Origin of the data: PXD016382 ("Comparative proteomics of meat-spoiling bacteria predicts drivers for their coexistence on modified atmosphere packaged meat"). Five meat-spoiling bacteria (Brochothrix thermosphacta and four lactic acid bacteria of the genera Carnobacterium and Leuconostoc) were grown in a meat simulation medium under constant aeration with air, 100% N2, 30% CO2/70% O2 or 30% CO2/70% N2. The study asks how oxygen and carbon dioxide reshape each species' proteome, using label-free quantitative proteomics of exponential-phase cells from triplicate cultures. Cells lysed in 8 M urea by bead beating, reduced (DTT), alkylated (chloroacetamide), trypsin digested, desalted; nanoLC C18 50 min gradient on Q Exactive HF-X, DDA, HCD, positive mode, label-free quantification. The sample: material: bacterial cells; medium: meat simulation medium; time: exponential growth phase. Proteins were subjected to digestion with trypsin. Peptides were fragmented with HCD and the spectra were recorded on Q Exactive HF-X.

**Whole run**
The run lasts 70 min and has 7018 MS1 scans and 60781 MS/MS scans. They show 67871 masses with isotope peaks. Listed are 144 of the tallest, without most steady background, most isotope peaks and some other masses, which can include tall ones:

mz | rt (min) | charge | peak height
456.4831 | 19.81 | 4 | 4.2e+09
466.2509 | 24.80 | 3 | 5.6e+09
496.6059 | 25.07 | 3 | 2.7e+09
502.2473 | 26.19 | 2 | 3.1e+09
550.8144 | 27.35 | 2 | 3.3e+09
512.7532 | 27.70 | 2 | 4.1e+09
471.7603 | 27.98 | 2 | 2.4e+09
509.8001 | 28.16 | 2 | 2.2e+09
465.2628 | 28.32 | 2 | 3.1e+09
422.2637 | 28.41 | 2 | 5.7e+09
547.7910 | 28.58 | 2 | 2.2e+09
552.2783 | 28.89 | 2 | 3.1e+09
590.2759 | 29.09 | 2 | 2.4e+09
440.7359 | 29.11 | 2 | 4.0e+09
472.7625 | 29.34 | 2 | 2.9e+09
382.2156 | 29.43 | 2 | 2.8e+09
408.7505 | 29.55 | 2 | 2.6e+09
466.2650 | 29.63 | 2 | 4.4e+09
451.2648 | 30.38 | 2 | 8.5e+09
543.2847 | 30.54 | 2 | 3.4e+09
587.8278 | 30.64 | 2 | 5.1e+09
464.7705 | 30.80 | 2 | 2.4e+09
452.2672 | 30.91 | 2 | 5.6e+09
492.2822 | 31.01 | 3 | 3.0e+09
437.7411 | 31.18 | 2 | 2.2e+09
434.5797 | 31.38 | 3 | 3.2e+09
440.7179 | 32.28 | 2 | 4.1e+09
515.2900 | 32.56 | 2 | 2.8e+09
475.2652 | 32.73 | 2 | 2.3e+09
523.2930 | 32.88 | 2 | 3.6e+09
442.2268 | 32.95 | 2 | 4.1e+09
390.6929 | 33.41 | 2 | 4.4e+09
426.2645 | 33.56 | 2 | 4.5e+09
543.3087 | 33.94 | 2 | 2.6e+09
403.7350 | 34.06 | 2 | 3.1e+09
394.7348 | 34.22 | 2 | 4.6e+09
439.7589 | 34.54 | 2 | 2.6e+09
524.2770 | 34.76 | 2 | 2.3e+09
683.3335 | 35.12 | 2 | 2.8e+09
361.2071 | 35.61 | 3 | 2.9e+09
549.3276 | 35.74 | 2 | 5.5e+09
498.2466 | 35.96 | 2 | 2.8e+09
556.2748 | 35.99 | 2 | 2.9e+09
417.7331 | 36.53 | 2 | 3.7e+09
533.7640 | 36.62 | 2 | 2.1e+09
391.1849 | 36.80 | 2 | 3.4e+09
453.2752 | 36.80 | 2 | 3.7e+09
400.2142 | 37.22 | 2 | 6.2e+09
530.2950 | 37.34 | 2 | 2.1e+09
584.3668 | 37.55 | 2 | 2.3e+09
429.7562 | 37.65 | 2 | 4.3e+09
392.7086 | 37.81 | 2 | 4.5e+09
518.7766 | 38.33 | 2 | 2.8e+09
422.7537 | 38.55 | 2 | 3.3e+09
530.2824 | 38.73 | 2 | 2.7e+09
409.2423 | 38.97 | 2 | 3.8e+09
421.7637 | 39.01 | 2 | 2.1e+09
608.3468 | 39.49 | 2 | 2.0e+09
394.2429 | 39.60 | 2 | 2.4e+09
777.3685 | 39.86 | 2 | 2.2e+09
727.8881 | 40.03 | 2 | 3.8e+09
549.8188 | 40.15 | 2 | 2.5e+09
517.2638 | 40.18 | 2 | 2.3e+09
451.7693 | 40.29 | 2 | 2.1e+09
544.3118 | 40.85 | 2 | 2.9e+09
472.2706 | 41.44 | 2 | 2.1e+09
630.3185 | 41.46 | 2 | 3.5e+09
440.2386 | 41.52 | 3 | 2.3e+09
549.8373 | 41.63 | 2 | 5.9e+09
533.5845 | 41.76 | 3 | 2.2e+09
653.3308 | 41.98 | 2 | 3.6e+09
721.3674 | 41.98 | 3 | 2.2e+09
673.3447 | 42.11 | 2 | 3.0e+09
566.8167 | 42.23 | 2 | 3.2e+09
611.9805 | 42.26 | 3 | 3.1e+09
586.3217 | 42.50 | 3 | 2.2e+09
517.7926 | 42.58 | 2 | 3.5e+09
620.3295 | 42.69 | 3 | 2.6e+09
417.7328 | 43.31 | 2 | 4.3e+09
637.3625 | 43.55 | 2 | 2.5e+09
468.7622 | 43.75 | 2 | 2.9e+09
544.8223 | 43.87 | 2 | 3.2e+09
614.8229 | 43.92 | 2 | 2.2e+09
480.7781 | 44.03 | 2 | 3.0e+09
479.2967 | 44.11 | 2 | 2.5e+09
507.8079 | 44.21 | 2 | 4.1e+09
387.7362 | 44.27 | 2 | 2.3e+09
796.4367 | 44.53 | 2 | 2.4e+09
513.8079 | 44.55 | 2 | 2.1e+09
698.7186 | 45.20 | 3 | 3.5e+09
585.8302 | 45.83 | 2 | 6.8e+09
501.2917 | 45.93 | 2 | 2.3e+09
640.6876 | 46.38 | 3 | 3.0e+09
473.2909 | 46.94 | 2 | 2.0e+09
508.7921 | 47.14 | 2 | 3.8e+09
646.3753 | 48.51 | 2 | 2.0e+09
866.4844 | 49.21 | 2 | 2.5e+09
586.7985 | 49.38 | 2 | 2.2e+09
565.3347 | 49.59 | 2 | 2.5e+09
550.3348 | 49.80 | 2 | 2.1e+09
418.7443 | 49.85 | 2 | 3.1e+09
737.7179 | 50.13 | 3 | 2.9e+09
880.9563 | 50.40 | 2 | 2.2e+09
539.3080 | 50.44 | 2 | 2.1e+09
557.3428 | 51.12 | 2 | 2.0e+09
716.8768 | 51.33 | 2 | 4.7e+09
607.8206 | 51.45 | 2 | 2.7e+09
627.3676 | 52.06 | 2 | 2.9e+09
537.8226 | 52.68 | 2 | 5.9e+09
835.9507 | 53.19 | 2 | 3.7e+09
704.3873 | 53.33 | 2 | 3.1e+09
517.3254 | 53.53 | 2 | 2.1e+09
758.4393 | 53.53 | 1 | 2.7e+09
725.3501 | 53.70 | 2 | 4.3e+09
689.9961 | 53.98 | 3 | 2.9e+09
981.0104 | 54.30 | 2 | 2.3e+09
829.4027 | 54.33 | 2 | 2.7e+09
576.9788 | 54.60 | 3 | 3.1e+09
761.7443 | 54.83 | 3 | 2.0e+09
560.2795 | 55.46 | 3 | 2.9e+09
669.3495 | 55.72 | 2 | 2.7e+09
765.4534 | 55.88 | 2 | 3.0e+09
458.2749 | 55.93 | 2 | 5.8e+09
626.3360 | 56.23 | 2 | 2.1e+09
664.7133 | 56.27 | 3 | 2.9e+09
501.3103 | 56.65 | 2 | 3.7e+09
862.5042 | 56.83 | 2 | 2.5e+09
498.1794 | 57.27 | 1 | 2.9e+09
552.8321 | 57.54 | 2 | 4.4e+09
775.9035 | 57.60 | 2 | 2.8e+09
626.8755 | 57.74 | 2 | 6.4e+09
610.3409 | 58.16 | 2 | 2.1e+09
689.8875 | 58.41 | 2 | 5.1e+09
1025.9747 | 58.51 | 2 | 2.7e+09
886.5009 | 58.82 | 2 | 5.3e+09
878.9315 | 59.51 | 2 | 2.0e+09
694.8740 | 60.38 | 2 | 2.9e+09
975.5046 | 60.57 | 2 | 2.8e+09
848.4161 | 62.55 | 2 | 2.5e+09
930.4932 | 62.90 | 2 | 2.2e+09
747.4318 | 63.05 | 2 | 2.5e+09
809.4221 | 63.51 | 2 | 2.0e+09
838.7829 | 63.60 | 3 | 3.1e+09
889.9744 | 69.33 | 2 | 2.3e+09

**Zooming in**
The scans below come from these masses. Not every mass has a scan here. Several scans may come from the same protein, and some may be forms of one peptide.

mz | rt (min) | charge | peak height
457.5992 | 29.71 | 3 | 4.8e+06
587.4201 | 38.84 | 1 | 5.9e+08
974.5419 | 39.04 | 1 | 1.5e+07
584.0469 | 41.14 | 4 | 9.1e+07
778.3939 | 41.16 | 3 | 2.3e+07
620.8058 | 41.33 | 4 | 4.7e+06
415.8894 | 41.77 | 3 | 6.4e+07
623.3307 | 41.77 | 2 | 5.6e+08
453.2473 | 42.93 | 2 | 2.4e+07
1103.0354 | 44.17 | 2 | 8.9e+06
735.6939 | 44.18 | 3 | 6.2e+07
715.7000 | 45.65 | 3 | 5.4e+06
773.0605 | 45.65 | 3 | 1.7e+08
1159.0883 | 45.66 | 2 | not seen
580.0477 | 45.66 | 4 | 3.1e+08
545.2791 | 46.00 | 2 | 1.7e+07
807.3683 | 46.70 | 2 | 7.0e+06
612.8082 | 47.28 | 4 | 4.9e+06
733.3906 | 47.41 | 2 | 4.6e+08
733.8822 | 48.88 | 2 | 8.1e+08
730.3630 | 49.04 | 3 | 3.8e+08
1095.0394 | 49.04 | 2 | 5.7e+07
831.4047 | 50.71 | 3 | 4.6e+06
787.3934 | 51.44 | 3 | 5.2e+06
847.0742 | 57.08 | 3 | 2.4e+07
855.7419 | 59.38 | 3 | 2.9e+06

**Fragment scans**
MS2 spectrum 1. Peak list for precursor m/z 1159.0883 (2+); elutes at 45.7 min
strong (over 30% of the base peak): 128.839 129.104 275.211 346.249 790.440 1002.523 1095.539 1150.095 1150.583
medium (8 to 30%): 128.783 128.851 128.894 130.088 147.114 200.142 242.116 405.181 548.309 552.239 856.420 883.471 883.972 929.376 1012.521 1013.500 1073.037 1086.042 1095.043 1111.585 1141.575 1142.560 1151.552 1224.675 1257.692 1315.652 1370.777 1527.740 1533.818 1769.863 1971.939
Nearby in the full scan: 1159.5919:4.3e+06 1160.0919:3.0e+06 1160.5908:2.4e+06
Best match: ATSYEMTYIVRPDLESDAKK [99%]
Protein: Small ribosomal subunit protein bS6 (rpsF, A0AB35G1K2)
Explained peaks: 1150.583 (precursor-NH3²⁺), 346.249 (y3), 129.104 (y1-H2O), 790.440 (y7), 275.211 (y2), 1002.523 (y9), 1315.652 (b11), 548.309 (y5), 147.114 (y1), 200.142 (internal AK), 1527.740 (b13), 883.972 (y15²⁺+i), 1971.939 (b17), 242.116 (b3-H2O), 1257.692 (y11), 1370.777 (y12), 929.376 (b8-H2O), 552.239 (b5), 1073.037 (y18²⁺), 883.471 (y15²⁺), 1086.042 (b19²⁺), 1769.863 (b15), 130.088 (y1-NH3), 405.181 (b4-H2O)

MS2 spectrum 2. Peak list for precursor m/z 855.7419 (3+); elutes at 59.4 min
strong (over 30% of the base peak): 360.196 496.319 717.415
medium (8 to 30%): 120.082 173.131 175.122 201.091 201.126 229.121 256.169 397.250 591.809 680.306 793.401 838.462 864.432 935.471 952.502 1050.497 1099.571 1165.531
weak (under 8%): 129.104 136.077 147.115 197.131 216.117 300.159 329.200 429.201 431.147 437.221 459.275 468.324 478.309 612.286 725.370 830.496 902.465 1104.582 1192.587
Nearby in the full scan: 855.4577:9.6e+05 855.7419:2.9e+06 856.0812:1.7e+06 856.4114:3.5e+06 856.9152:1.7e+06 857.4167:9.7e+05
Best match: [Delta:H(2)C(2)]-EGVYHIINFTAEDDAAINEFDR [75%]; something unlisted [25%]
Protein: Small ribosomal subunit protein bS6 (rpsF, A0AB35G1K2), if the peptide is right
Explained peaks: 680.306 (y5), 793.401 (y6), 864.432 (y7), 120.082 (imm. F), 952.502 (b8), 838.462 (b7), 591.809 (b10-H2O²⁺), 1165.531 (y10), 175.122 (y1), 256.169 (internal AAI), 1099.571 (b9), 935.471 (y8), 1050.497 (y9), 725.370 (b6), 612.286 (b5), 431.147 (internal AEDD), 136.077 (imm. Y), 437.221 (y3)

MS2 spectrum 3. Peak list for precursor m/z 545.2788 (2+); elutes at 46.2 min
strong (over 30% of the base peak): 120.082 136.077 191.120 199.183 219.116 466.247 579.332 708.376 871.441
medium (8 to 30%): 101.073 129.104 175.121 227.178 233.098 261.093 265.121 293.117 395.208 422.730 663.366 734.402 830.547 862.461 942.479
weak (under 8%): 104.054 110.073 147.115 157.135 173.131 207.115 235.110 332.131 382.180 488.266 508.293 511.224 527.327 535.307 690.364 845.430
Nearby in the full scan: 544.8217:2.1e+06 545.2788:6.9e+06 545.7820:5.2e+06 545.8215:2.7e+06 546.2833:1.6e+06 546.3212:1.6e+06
Best match: FAYEIAGYR [99%]
Protein: Small ribosomal subunit protein bS6 (rpsF, A0AB35G1K2)
Explained peaks: 120.082 (imm. F), 136.077 (imm. Y), 871.441 (y7), 579.332 (y5), 191.120 (a2), 708.376 (y6), 466.247 (y4), 219.116 (b2), 175.121 (y1), 293.117 (internal YE), 395.208 (y3), 942.479 (y8), 265.121 (internal YE-CO), 382.180 (b3), 235.110 (internal AY), 207.115 (internal AY-CO), 511.224 (b4), 690.364 (y6-H2O)

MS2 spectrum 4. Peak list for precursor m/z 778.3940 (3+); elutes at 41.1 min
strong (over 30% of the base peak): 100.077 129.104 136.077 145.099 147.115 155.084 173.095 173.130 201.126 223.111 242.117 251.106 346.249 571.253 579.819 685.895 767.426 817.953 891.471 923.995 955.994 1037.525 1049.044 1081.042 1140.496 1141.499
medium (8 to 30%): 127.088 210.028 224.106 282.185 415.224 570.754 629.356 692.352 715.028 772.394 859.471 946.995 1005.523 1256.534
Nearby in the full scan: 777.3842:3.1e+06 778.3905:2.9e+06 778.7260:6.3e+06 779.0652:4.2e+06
Compared with scan 1, the neutral mass is about 16.00 Da heavier. Recurring here: scan 1's y1 and y3. Shifted by that mass, divided by the ion's charge: that scan's y15²⁺ to 891.471, y18²⁺ to 1081.042.
Best match: ATSYEM[Oxidation]TYIVRPDLESDAKK [99%]
Protein: Small ribosomal subunit protein bS6 (rpsF, A0AB35G1K2)
Explained peaks: 955.994 (y16²⁺), 1081.042 (y18²⁺), 145.099 (a2), 173.095 (b2), 891.471 (y15²⁺), 129.104 (y1-H2O), 223.111 (internal SY-CO), 242.117 (b3-H2O), 817.953 (y14²⁺), 1037.525 (y17²⁺), 685.895 (y12²⁺), 136.077 (imm. Y), 767.426 (y13²⁺), 147.115 (y1), 923.995 (y16-CH4SO²⁺), 346.249 (y3), 1049.044 (y18-CH4SO²⁺), 251.106 (internal SY), 155.084 (b2-H2O), 579.819 (y10²⁺), 629.356 (y11²⁺), 859.471 (y15-CH4SO²⁺), 946.995 (y16-H2O²⁺), 1005.523 (y17-CH4SO²⁺), 772.394 (precursor-H2O³⁺)

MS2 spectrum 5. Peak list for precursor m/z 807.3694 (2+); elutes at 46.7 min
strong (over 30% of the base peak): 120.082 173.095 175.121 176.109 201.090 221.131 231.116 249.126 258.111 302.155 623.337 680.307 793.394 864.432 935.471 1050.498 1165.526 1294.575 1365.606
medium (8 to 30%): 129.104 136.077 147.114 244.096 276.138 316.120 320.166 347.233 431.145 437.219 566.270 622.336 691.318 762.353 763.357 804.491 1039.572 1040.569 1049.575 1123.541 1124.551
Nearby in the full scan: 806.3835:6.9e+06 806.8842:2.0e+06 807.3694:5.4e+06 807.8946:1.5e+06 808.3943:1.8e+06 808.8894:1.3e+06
Best match: FTAEDDAAINEFDR [99%]
Protein: Small ribosomal subunit protein bS6 (rpsF, A0AB35G1K2)
Explained peaks: 864.432 (y7), 680.307 (y5), 231.116 (b2-H2O), 221.131 (a2), 793.394 (y6), 1165.526 (y10), 120.082 (imm. F), 1365.606 (y12), 302.155 (b3-H2O), 935.471 (y8), 249.126 (b2), 1050.498 (y9), 1294.575 (y11), 175.121 (y1), 173.095 (internal TA), 201.090 (internal AE), 258.111 (internal DAA), 437.219 (y3), 566.270 (y4), 244.096 (internal NE), 431.145 (internal AEDD), 320.166 (b3), 316.120 (internal AED)

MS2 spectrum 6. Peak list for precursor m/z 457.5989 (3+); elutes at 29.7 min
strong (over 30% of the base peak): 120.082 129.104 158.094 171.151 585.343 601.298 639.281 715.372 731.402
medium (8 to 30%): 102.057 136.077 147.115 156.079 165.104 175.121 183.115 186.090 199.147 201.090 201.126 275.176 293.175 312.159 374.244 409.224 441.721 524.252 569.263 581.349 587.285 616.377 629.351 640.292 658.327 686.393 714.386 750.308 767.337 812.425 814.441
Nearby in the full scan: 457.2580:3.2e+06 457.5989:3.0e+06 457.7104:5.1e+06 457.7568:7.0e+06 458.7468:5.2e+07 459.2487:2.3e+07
Best match: IVRPDLESDAKK [50%]; something unlisted [50%]
Protein: Small ribosomal subunit protein bS6 (rpsF, A0AB35G1K2), if the peptide is right
Explained peaks: 129.104 (y1-H2O), 102.057 (imm. E), 147.115 (y1), 629.351 (y11²⁺), 581.349 (b5)

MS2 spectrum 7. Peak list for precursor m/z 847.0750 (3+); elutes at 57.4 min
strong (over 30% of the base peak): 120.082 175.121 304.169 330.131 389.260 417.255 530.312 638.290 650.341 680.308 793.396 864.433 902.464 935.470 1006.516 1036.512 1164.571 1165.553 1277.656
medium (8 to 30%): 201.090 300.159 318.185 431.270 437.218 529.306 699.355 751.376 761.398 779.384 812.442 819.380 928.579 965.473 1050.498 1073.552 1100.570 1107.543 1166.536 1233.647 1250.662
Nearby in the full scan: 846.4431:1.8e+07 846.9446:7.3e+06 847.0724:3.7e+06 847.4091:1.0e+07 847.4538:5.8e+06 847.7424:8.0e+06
Relative to scan 5, this peptide measures about 925.48 Da heavier. Shared peaks include that scan's y1, y3, y5, y6, y7, y8 and y9.
Best match: EGVYHIINFTAEDDAAINEFDR [90%]
Protein: Small ribosomal subunit protein bS6 (rpsF, A0AB35G1K2)
Explained peaks: 680.308 (y5), 793.396 (y6), 864.433 (y7), 120.082 (imm. F), 175.121 (y1), 935.470 (y8), 1050.498 (y9), 812.442 (b7), 699.355 (b6), 1073.552 (b9), 437.218 (y3)
Probably mixed in: MSELNLNIEPMQFK (2+), giving 650.341 (y5), 779.384 (y6), 1006.516 (y8), 1233.647 (y10)

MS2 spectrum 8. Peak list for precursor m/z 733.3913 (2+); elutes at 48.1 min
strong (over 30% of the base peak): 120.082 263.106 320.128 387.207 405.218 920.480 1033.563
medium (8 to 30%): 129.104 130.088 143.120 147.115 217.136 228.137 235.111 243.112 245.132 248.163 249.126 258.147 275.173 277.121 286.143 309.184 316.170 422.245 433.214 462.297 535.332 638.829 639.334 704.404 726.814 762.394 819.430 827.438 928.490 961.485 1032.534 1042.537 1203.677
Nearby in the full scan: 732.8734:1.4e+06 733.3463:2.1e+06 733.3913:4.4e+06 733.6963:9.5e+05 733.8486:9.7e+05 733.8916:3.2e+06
Best match: FDGILTDNGATITK [99%]
Protein: Small ribosomal subunit protein bS6 (rpsF, A0AB35G1K2)
Explained peaks: 1033.563 (y10), 320.128 (b3), 120.082 (imm. F), 920.480 (y9), 405.218 (a4), 263.106 (b2), 147.115 (y1), 433.214 (b4), 819.430 (y8), 286.143 (internal DGI), 129.104 (y1-H2O), 704.404 (y7), 248.163 (y2), 235.111 (a2), 462.297 (y4), 243.112 (internal NGA), 130.088 (y1-NH3), 1203.677 (y12)
Probably mixed in: FEM[Oxidation]NTYEIFQK (2+), giving 275.173 (y2), 277.121 (b2), 422.245 (y3), 535.332 (y4), 827.438 (y6), 928.490 (y7), 1042.537 (y8)

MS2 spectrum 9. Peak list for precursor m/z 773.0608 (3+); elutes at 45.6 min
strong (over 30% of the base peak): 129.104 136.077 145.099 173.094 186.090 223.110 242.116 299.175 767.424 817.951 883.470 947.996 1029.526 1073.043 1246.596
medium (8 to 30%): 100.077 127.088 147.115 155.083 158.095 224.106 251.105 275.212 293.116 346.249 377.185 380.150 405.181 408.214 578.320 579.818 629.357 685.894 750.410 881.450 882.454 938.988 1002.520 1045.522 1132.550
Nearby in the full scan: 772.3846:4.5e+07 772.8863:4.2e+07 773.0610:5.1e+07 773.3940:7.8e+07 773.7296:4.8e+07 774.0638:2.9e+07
Same neutral mass as scan 1, at another charge and at about the same time. The peaks in common include that scan's y1, y2, y3, y9, y15²⁺ and y18²⁺.
Best match: ATSYEMTYIVRPDLESDAKK [99%]
Protein: Small ribosomal subunit protein bS6 (rpsF, A0AB35G1K2)
Explained peaks: 883.470 (y15²⁺), 947.996 (y16²⁺), 1073.043 (y18²⁺), 145.099 (a2), 173.094 (b2), 817.951 (y14²⁺), 223.110 (internal SY-CO), 242.116 (b3-H2O), 129.104 (y1-H2O), 1029.526 (y17²⁺), 767.424 (y13²⁺), 136.077 (imm. Y), 685.894 (y12²⁺), 346.249 (y3), 155.083 (b2-H2O), 251.105 (internal SY), 380.150 (internal SYE), 147.115 (y1), 938.988 (y16-H2O²⁺), 1002.520 (y9), 579.818 (y10²⁺), 629.357 (y11²⁺), 275.212 (y2), 293.116 (internal YE), 405.181 (b4-H2O)
Probably mixed in: NALNSYMTAGISSSK (2+), giving 186.090 (b2), 299.175 (b3), 408.214 (y4), 578.320 (y6), 750.410 (y8), 881.450 (y9)

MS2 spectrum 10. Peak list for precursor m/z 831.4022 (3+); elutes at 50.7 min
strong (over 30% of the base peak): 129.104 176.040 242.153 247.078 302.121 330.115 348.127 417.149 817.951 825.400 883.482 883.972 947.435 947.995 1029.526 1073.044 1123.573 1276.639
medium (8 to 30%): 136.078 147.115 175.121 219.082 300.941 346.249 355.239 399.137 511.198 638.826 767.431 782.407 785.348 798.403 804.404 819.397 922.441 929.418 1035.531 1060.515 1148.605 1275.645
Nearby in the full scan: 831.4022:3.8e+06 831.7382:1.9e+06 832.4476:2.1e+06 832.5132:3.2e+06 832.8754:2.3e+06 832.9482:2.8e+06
Best match: [Formyl]-M[Oxidation]ATSYEMTYIVRPDLESDAKK [40%]; something unlisted [60%]
Protein: Small ribosomal subunit protein bS6 (rpsF, A0AB35G1K2), if the peptide is right
Explained peaks: 1073.044 (y18²⁺), 1029.526 (y17²⁺), 947.995 (y16²⁺), 247.078 (b2), 176.040 (b1), 129.104 (y1-H2O), 348.127 (b3), 417.149 (b4-H2O), 1123.573 (y19²⁺), 330.115 (b3-H2O), 817.951 (y14²⁺), 825.400 (precursor-H2O³⁺), 147.115 (y1), 346.249 (y3), 219.082 (a2), 767.431 (y13²⁺), 136.078 (imm. Y)

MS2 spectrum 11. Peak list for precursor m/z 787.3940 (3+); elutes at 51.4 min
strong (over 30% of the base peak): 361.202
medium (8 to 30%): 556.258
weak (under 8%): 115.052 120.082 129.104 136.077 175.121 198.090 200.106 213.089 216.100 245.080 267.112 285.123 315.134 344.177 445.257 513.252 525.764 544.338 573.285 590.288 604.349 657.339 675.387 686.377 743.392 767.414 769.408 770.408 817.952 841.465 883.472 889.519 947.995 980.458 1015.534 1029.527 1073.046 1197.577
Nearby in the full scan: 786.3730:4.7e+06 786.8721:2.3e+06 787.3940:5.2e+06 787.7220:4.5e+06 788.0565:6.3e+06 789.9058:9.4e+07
Best match: [Carbamyl]-ATSYEMTYIVRPDLESDAKK [35%]; something unlisted [65%]
Protein: Small ribosomal subunit protein bS6 (rpsF, A0AB35G1K2), if the peptide is right
Explained peaks: 947.995 (y16²⁺), 136.077 (imm. Y), 285.123 (b3-H2O), 883.472 (y15²⁺), 1029.527 (y17²⁺), 817.952 (y14²⁺), 1073.046 (y18²⁺), 129.104 (y1-H2O), 115.052 (b1), 216.100 (b2), 198.090 (b2-H2O)

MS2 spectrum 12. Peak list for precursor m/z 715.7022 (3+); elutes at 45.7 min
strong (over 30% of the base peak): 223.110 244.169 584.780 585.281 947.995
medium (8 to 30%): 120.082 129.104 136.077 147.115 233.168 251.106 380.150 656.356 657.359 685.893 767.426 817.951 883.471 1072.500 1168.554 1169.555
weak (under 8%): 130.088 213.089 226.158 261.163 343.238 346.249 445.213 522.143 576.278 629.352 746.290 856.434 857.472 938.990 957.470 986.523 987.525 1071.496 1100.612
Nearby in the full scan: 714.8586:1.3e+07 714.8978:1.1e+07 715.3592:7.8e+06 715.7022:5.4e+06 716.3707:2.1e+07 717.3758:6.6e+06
Against scan 9, the neutral mass is about 172.08 Da lighter. The two peak together, so the shorter may have broken off the longer in the ion source. Shared peaks include scan 9's y1, y3, y11²⁺, y12²⁺, y13²⁺, y14²⁺, y15²⁺ and y16²⁺.
Best match: SYEMTYIVRPDLESDAKK [90%]
Protein: Small ribosomal subunit protein bS6 (rpsF, A0AB35G1K2)
Explained peaks: 223.110 (a2), 947.995 (y16²⁺), 251.106 (b2), 883.471 (y15²⁺), 817.951 (y14²⁺), 129.104 (y1-H2O), 380.150 (b3), 767.426 (y13²⁺), 136.077 (imm. Y), 147.115 (y1), 685.893 (y12²⁺), 629.352 (y11²⁺), 938.990 (y16-H2O²⁺), 346.249 (y3), 213.089 (internal PD), 130.088 (y1-NH3)

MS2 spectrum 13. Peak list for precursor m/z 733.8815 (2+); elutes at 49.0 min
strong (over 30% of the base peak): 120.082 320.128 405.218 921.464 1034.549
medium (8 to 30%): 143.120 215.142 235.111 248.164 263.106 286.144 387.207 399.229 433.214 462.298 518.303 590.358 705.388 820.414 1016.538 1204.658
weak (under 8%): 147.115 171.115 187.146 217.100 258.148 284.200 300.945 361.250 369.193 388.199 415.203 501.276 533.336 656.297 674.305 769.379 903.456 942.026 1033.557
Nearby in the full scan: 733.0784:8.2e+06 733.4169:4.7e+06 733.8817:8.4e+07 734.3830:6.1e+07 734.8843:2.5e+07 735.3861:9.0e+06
Relative to scan 8, this peptide measures about 0.98 Da heavier. Recurring here: scan 8's b2, b3, b4, y1, y2 and y4. Shifted by that mass: that scan's y7 to 705.388, y8 to 820.414, y9 to 921.464, y10 to 1034.549, y12 to 1204.658.
Best match: FDGILTDN[Deamidated]GATITK [99%]
Protein: Small ribosomal subunit protein bS6 (rpsF, A0AB35G1K2)
Explained peaks: 320.128 (b3), 1034.549 (y10), 921.464 (y9), 405.218 (a4), 120.082 (imm. F), 263.106 (b2), 820.414 (y8), 705.388 (y7), 590.358 (y6), 433.214 (b4), 286.144 (internal DGI), 143.120 (internal GI-CO), 248.164 (y2), 235.111 (a2), 1016.538 (y10-H2O), 462.298 (y4), 399.229 (internal DGIL), 215.142 (internal LT), 1204.658 (y12), 361.250 (y3), 171.115 (internal GI), 187.146 (internal LT-CO), 284.200 (internal GIL), 147.115 (y1), 903.456 (y9-H2O), 415.203 (b4-H2O), 533.336 (y5)

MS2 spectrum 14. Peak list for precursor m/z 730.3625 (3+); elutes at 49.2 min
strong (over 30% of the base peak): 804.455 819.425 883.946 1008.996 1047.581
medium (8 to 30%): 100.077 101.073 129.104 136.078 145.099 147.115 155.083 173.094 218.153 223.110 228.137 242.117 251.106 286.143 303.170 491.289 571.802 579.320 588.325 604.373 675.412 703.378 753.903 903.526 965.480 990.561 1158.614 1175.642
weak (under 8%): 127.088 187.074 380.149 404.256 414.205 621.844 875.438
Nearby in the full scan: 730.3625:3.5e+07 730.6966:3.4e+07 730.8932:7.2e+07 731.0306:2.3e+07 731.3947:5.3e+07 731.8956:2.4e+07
Compared with scan 9, this peptide measures about 128.09 Da lighter. Shared peaks include that scan's b2 and y1. Moved by the same mass, divided by the ion's charge: scan 9's y3 to 218.153 (y2 here), y12²⁺ to 621.844 (y11²⁺ here), y13²⁺ to 703.378 (y12²⁺ here), y14²⁺ to 753.903 (y13²⁺ here), y15²⁺ to 819.425 (y14²⁺ here).
Best match: ATSYEMTYIVRPDLESDAK [99%]
Protein: Small ribosomal subunit protein bS6 (rpsF, A0AB35G1K2)
Explained peaks: 883.946 (y15²⁺), 819.425 (y14²⁺), 1008.996 (y17²⁺), 218.153 (y2), 753.903 (y13²⁺), 223.110 (internal SY-CO), 145.099 (a2), 173.094 (b2), 965.480 (y16²⁺), 242.117 (b3-H2O), 136.078 (imm. Y), 147.115 (y1), 155.083 (b2-H2O), 703.378 (y12²⁺), 129.104 (y1-H2O), 251.106 (internal SY), 187.074 (internal DA), 621.844 (y11²⁺), 380.149 (internal SYE), 875.438 (y15-NH3²⁺)

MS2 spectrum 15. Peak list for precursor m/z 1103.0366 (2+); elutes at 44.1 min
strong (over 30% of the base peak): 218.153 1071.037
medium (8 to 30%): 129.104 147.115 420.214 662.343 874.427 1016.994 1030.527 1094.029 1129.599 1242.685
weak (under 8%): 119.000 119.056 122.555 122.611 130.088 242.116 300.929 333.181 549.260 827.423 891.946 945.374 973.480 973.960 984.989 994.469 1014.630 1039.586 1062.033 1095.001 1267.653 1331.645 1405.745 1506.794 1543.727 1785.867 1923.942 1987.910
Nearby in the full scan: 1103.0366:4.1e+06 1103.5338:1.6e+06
Against scan 14, the neutral mass is about 15.99 Da heavier. Shared peaks include scan 14's y1 and y2. Shifted by that mass, divided by the ion's charge: that scan's y14²⁺ to 827.423, y15²⁺ to 891.946, y16²⁺ to 973.480, y17²⁺ to 1016.994.
Best match: ATSYEM[Oxidation]TYIVRPDLESDAK [99%]
Protein: Small ribosomal subunit protein bS6 (rpsF, A0AB35G1K2)
Explained peaks: 1071.037 (precursor-CH4SO²⁺), 218.153 (y2), 1094.029 (precursor-H2O²⁺), 662.343 (y6), 1030.527 (y9), 420.214 (y4), 874.427 (y8), 1129.599 (y10), 147.115 (y1), 1016.994 (y17²⁺), 129.104 (y1-H2O), 1242.685 (y11), 1331.645 (b11), 1405.745 (y12), 984.989 (y17-CH4SO²⁺), 1543.727 (b13), 1506.794 (y13), 242.116 (b3-H2O), 333.181 (y3), 973.480 (y16²⁺), 1987.910 (b17), 827.423 (y14²⁺), 891.946 (y15²⁺), 130.088 (y1-NH3), 549.260 (y5), 1267.653 (b11-CH4SO), 1785.867 (b15), 994.469 (b17²⁺), 945.374 (b8-H2O)

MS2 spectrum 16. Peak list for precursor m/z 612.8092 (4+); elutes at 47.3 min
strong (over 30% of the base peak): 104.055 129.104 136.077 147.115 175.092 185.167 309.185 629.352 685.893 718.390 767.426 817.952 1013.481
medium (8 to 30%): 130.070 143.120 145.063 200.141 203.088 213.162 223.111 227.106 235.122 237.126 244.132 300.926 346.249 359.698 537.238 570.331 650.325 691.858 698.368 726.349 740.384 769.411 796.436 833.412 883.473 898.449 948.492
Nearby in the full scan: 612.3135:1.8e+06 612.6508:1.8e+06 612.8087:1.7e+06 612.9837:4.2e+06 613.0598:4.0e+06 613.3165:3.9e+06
Compared with scan 1, this peptide measures about 131.05 Da heavier. The peaks in common include scan 1's y1, y3 and y15²⁺.
Best match: MATSYEMTYIVRPDLESDAKK [90%]
Protein: Small ribosomal subunit protein bS6 (rpsF, A0AB35G1K2)
Explained peaks: 136.077 (imm. Y), 767.426 (y13²⁺), 104.055 (imm. M), 685.893 (y12²⁺), 129.104 (y1-H2O), 817.952 (y14²⁺), 629.352 (y11²⁺), 175.092 (a2), 147.115 (y1), 883.473 (y15²⁺), 203.088 (b2), 346.249 (y3), 200.141 (internal AK)
Probably mixed in: LVDEAYNFVR (2+), giving 213.162 (b2), 698.368 (y5), 769.411 (y6), 898.449 (y7), 1013.481 (y8)

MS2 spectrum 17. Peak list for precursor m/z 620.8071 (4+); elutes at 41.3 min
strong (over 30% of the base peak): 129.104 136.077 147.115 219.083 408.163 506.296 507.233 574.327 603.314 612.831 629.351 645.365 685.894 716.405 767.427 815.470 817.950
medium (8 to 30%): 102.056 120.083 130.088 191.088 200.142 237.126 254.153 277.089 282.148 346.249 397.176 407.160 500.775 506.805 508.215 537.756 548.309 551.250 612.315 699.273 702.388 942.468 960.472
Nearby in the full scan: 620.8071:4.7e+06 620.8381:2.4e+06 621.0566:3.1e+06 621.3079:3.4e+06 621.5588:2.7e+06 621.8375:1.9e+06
Compared with scan 16, the neutral mass is about 31.99 Da heavier. Shared peaks include that scan's y1, y3, y11²⁺, y12²⁺, y13²⁺ and y14²⁺.
Best match: M[Oxidation]ATSYEM[Oxidation]TYIVRPDLESDAKK [99%]
Protein: Small ribosomal subunit protein bS6 (rpsF, A0AB35G1K2)
Explained peaks: 685.894 (y12²⁺), 136.077 (imm. Y), 129.104 (y1-H2O), 629.351 (y11²⁺), 767.427 (y13²⁺), 817.950 (y14²⁺), 147.115 (y1), 219.083 (b2), 191.088 (a2), 407.160 (b4), 346.249 (y3), 130.088 (y1-NH3), 102.056 (imm. E), 277.089 (internal EM[Oxidation]), 548.309 (y5), 699.273 (b6), 200.142 (internal AK)

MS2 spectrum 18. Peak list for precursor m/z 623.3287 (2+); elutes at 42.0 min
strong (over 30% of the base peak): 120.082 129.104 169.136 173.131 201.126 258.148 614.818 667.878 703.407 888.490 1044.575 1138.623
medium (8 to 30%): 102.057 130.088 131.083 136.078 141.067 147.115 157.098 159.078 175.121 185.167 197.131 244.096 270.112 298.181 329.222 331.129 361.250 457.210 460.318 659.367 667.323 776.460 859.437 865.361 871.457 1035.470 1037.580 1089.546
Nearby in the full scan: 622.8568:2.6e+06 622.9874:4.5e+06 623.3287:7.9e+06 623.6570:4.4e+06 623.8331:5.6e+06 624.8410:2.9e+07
Best match: RFAYEIAGYR [90%]
Protein: Small ribosomal subunit protein bS6 (rpsF, A0AB35G1K2)
Explained peaks: 614.818 (precursor-NH3²⁺), 120.082 (imm. F), 175.121 (y1), 102.057 (imm. E), 136.078 (imm. Y), 1089.546 (y9), 667.323 (b5)

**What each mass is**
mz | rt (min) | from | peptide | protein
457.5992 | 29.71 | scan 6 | IVRPDLESDAKK (uncertain) | rpsF, if the peptide is right
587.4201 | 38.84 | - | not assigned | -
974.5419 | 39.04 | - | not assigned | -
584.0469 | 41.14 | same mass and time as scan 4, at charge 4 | ATSYEM[Oxidation]TYIVRPDLESDAKK | rpsF
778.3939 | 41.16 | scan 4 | ATSYEM[Oxidation]TYIVRPDLESDAKK | rpsF
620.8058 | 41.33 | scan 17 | M[Oxidation]ATSYEM[Oxidation]TYIVRPDLESDAKK | rpsF
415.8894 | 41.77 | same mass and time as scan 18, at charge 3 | RFAYEIAGYR | rpsF
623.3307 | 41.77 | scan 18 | RFAYEIAGYR | rpsF
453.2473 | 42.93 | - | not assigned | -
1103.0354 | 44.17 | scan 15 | ATSYEM[Oxidation]TYIVRPDLESDAK | rpsF
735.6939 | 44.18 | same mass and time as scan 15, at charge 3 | ATSYEM[Oxidation]TYIVRPDLESDAK | rpsF
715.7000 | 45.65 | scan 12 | SYEMTYIVRPDLESDAKK | rpsF
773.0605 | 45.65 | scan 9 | ATSYEMTYIVRPDLESDAKK | rpsF
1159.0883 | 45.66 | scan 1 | ATSYEMTYIVRPDLESDAKK | rpsF
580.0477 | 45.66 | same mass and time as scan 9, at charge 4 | ATSYEMTYIVRPDLESDAKK | rpsF
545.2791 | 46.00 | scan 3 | FAYEIAGYR | rpsF
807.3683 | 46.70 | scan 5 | FTAEDDAAINEFDR | rpsF
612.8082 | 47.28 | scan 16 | MATSYEMTYIVRPDLESDAKK | rpsF
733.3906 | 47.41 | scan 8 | FDGILTDNGATITK | rpsF
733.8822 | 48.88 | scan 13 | FDGILTDN[Deamidated]GATITK | rpsF
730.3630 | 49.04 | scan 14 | ATSYEMTYIVRPDLESDAK | rpsF
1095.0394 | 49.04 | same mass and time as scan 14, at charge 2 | ATSYEMTYIVRPDLESDAK | rpsF
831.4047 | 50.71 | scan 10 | [Formyl]-M[Oxidation]ATSYEMTYIVRPDLESDAKK (only a guess) | rpsF, if the peptide is right
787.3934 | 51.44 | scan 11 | [Carbamyl]-ATSYEMTYIVRPDLESDAKK (only a guess) | rpsF, if the peptide is right
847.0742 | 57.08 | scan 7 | EGVYHIINFTAEDDAAINEFDR | rpsF
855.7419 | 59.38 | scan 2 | [Delta:H(2)C(2)]-EGVYHIINFTAEDDAAINEFDR (uncertain) | rpsF, if the peptide is right

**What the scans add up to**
- Scans 1, 3, 4, 5, 7, 8, 9, 12, 13, 14, 15, 16, 17 and 18: 9 peptides of Small ribosomal subunit protein bS6 (rpsF, A0AB35G1K2). These scans cover residues 1-21, 27-40 and 48-79 of its 98 residues. Scans 2, 6, 10 and 11 may belong here too.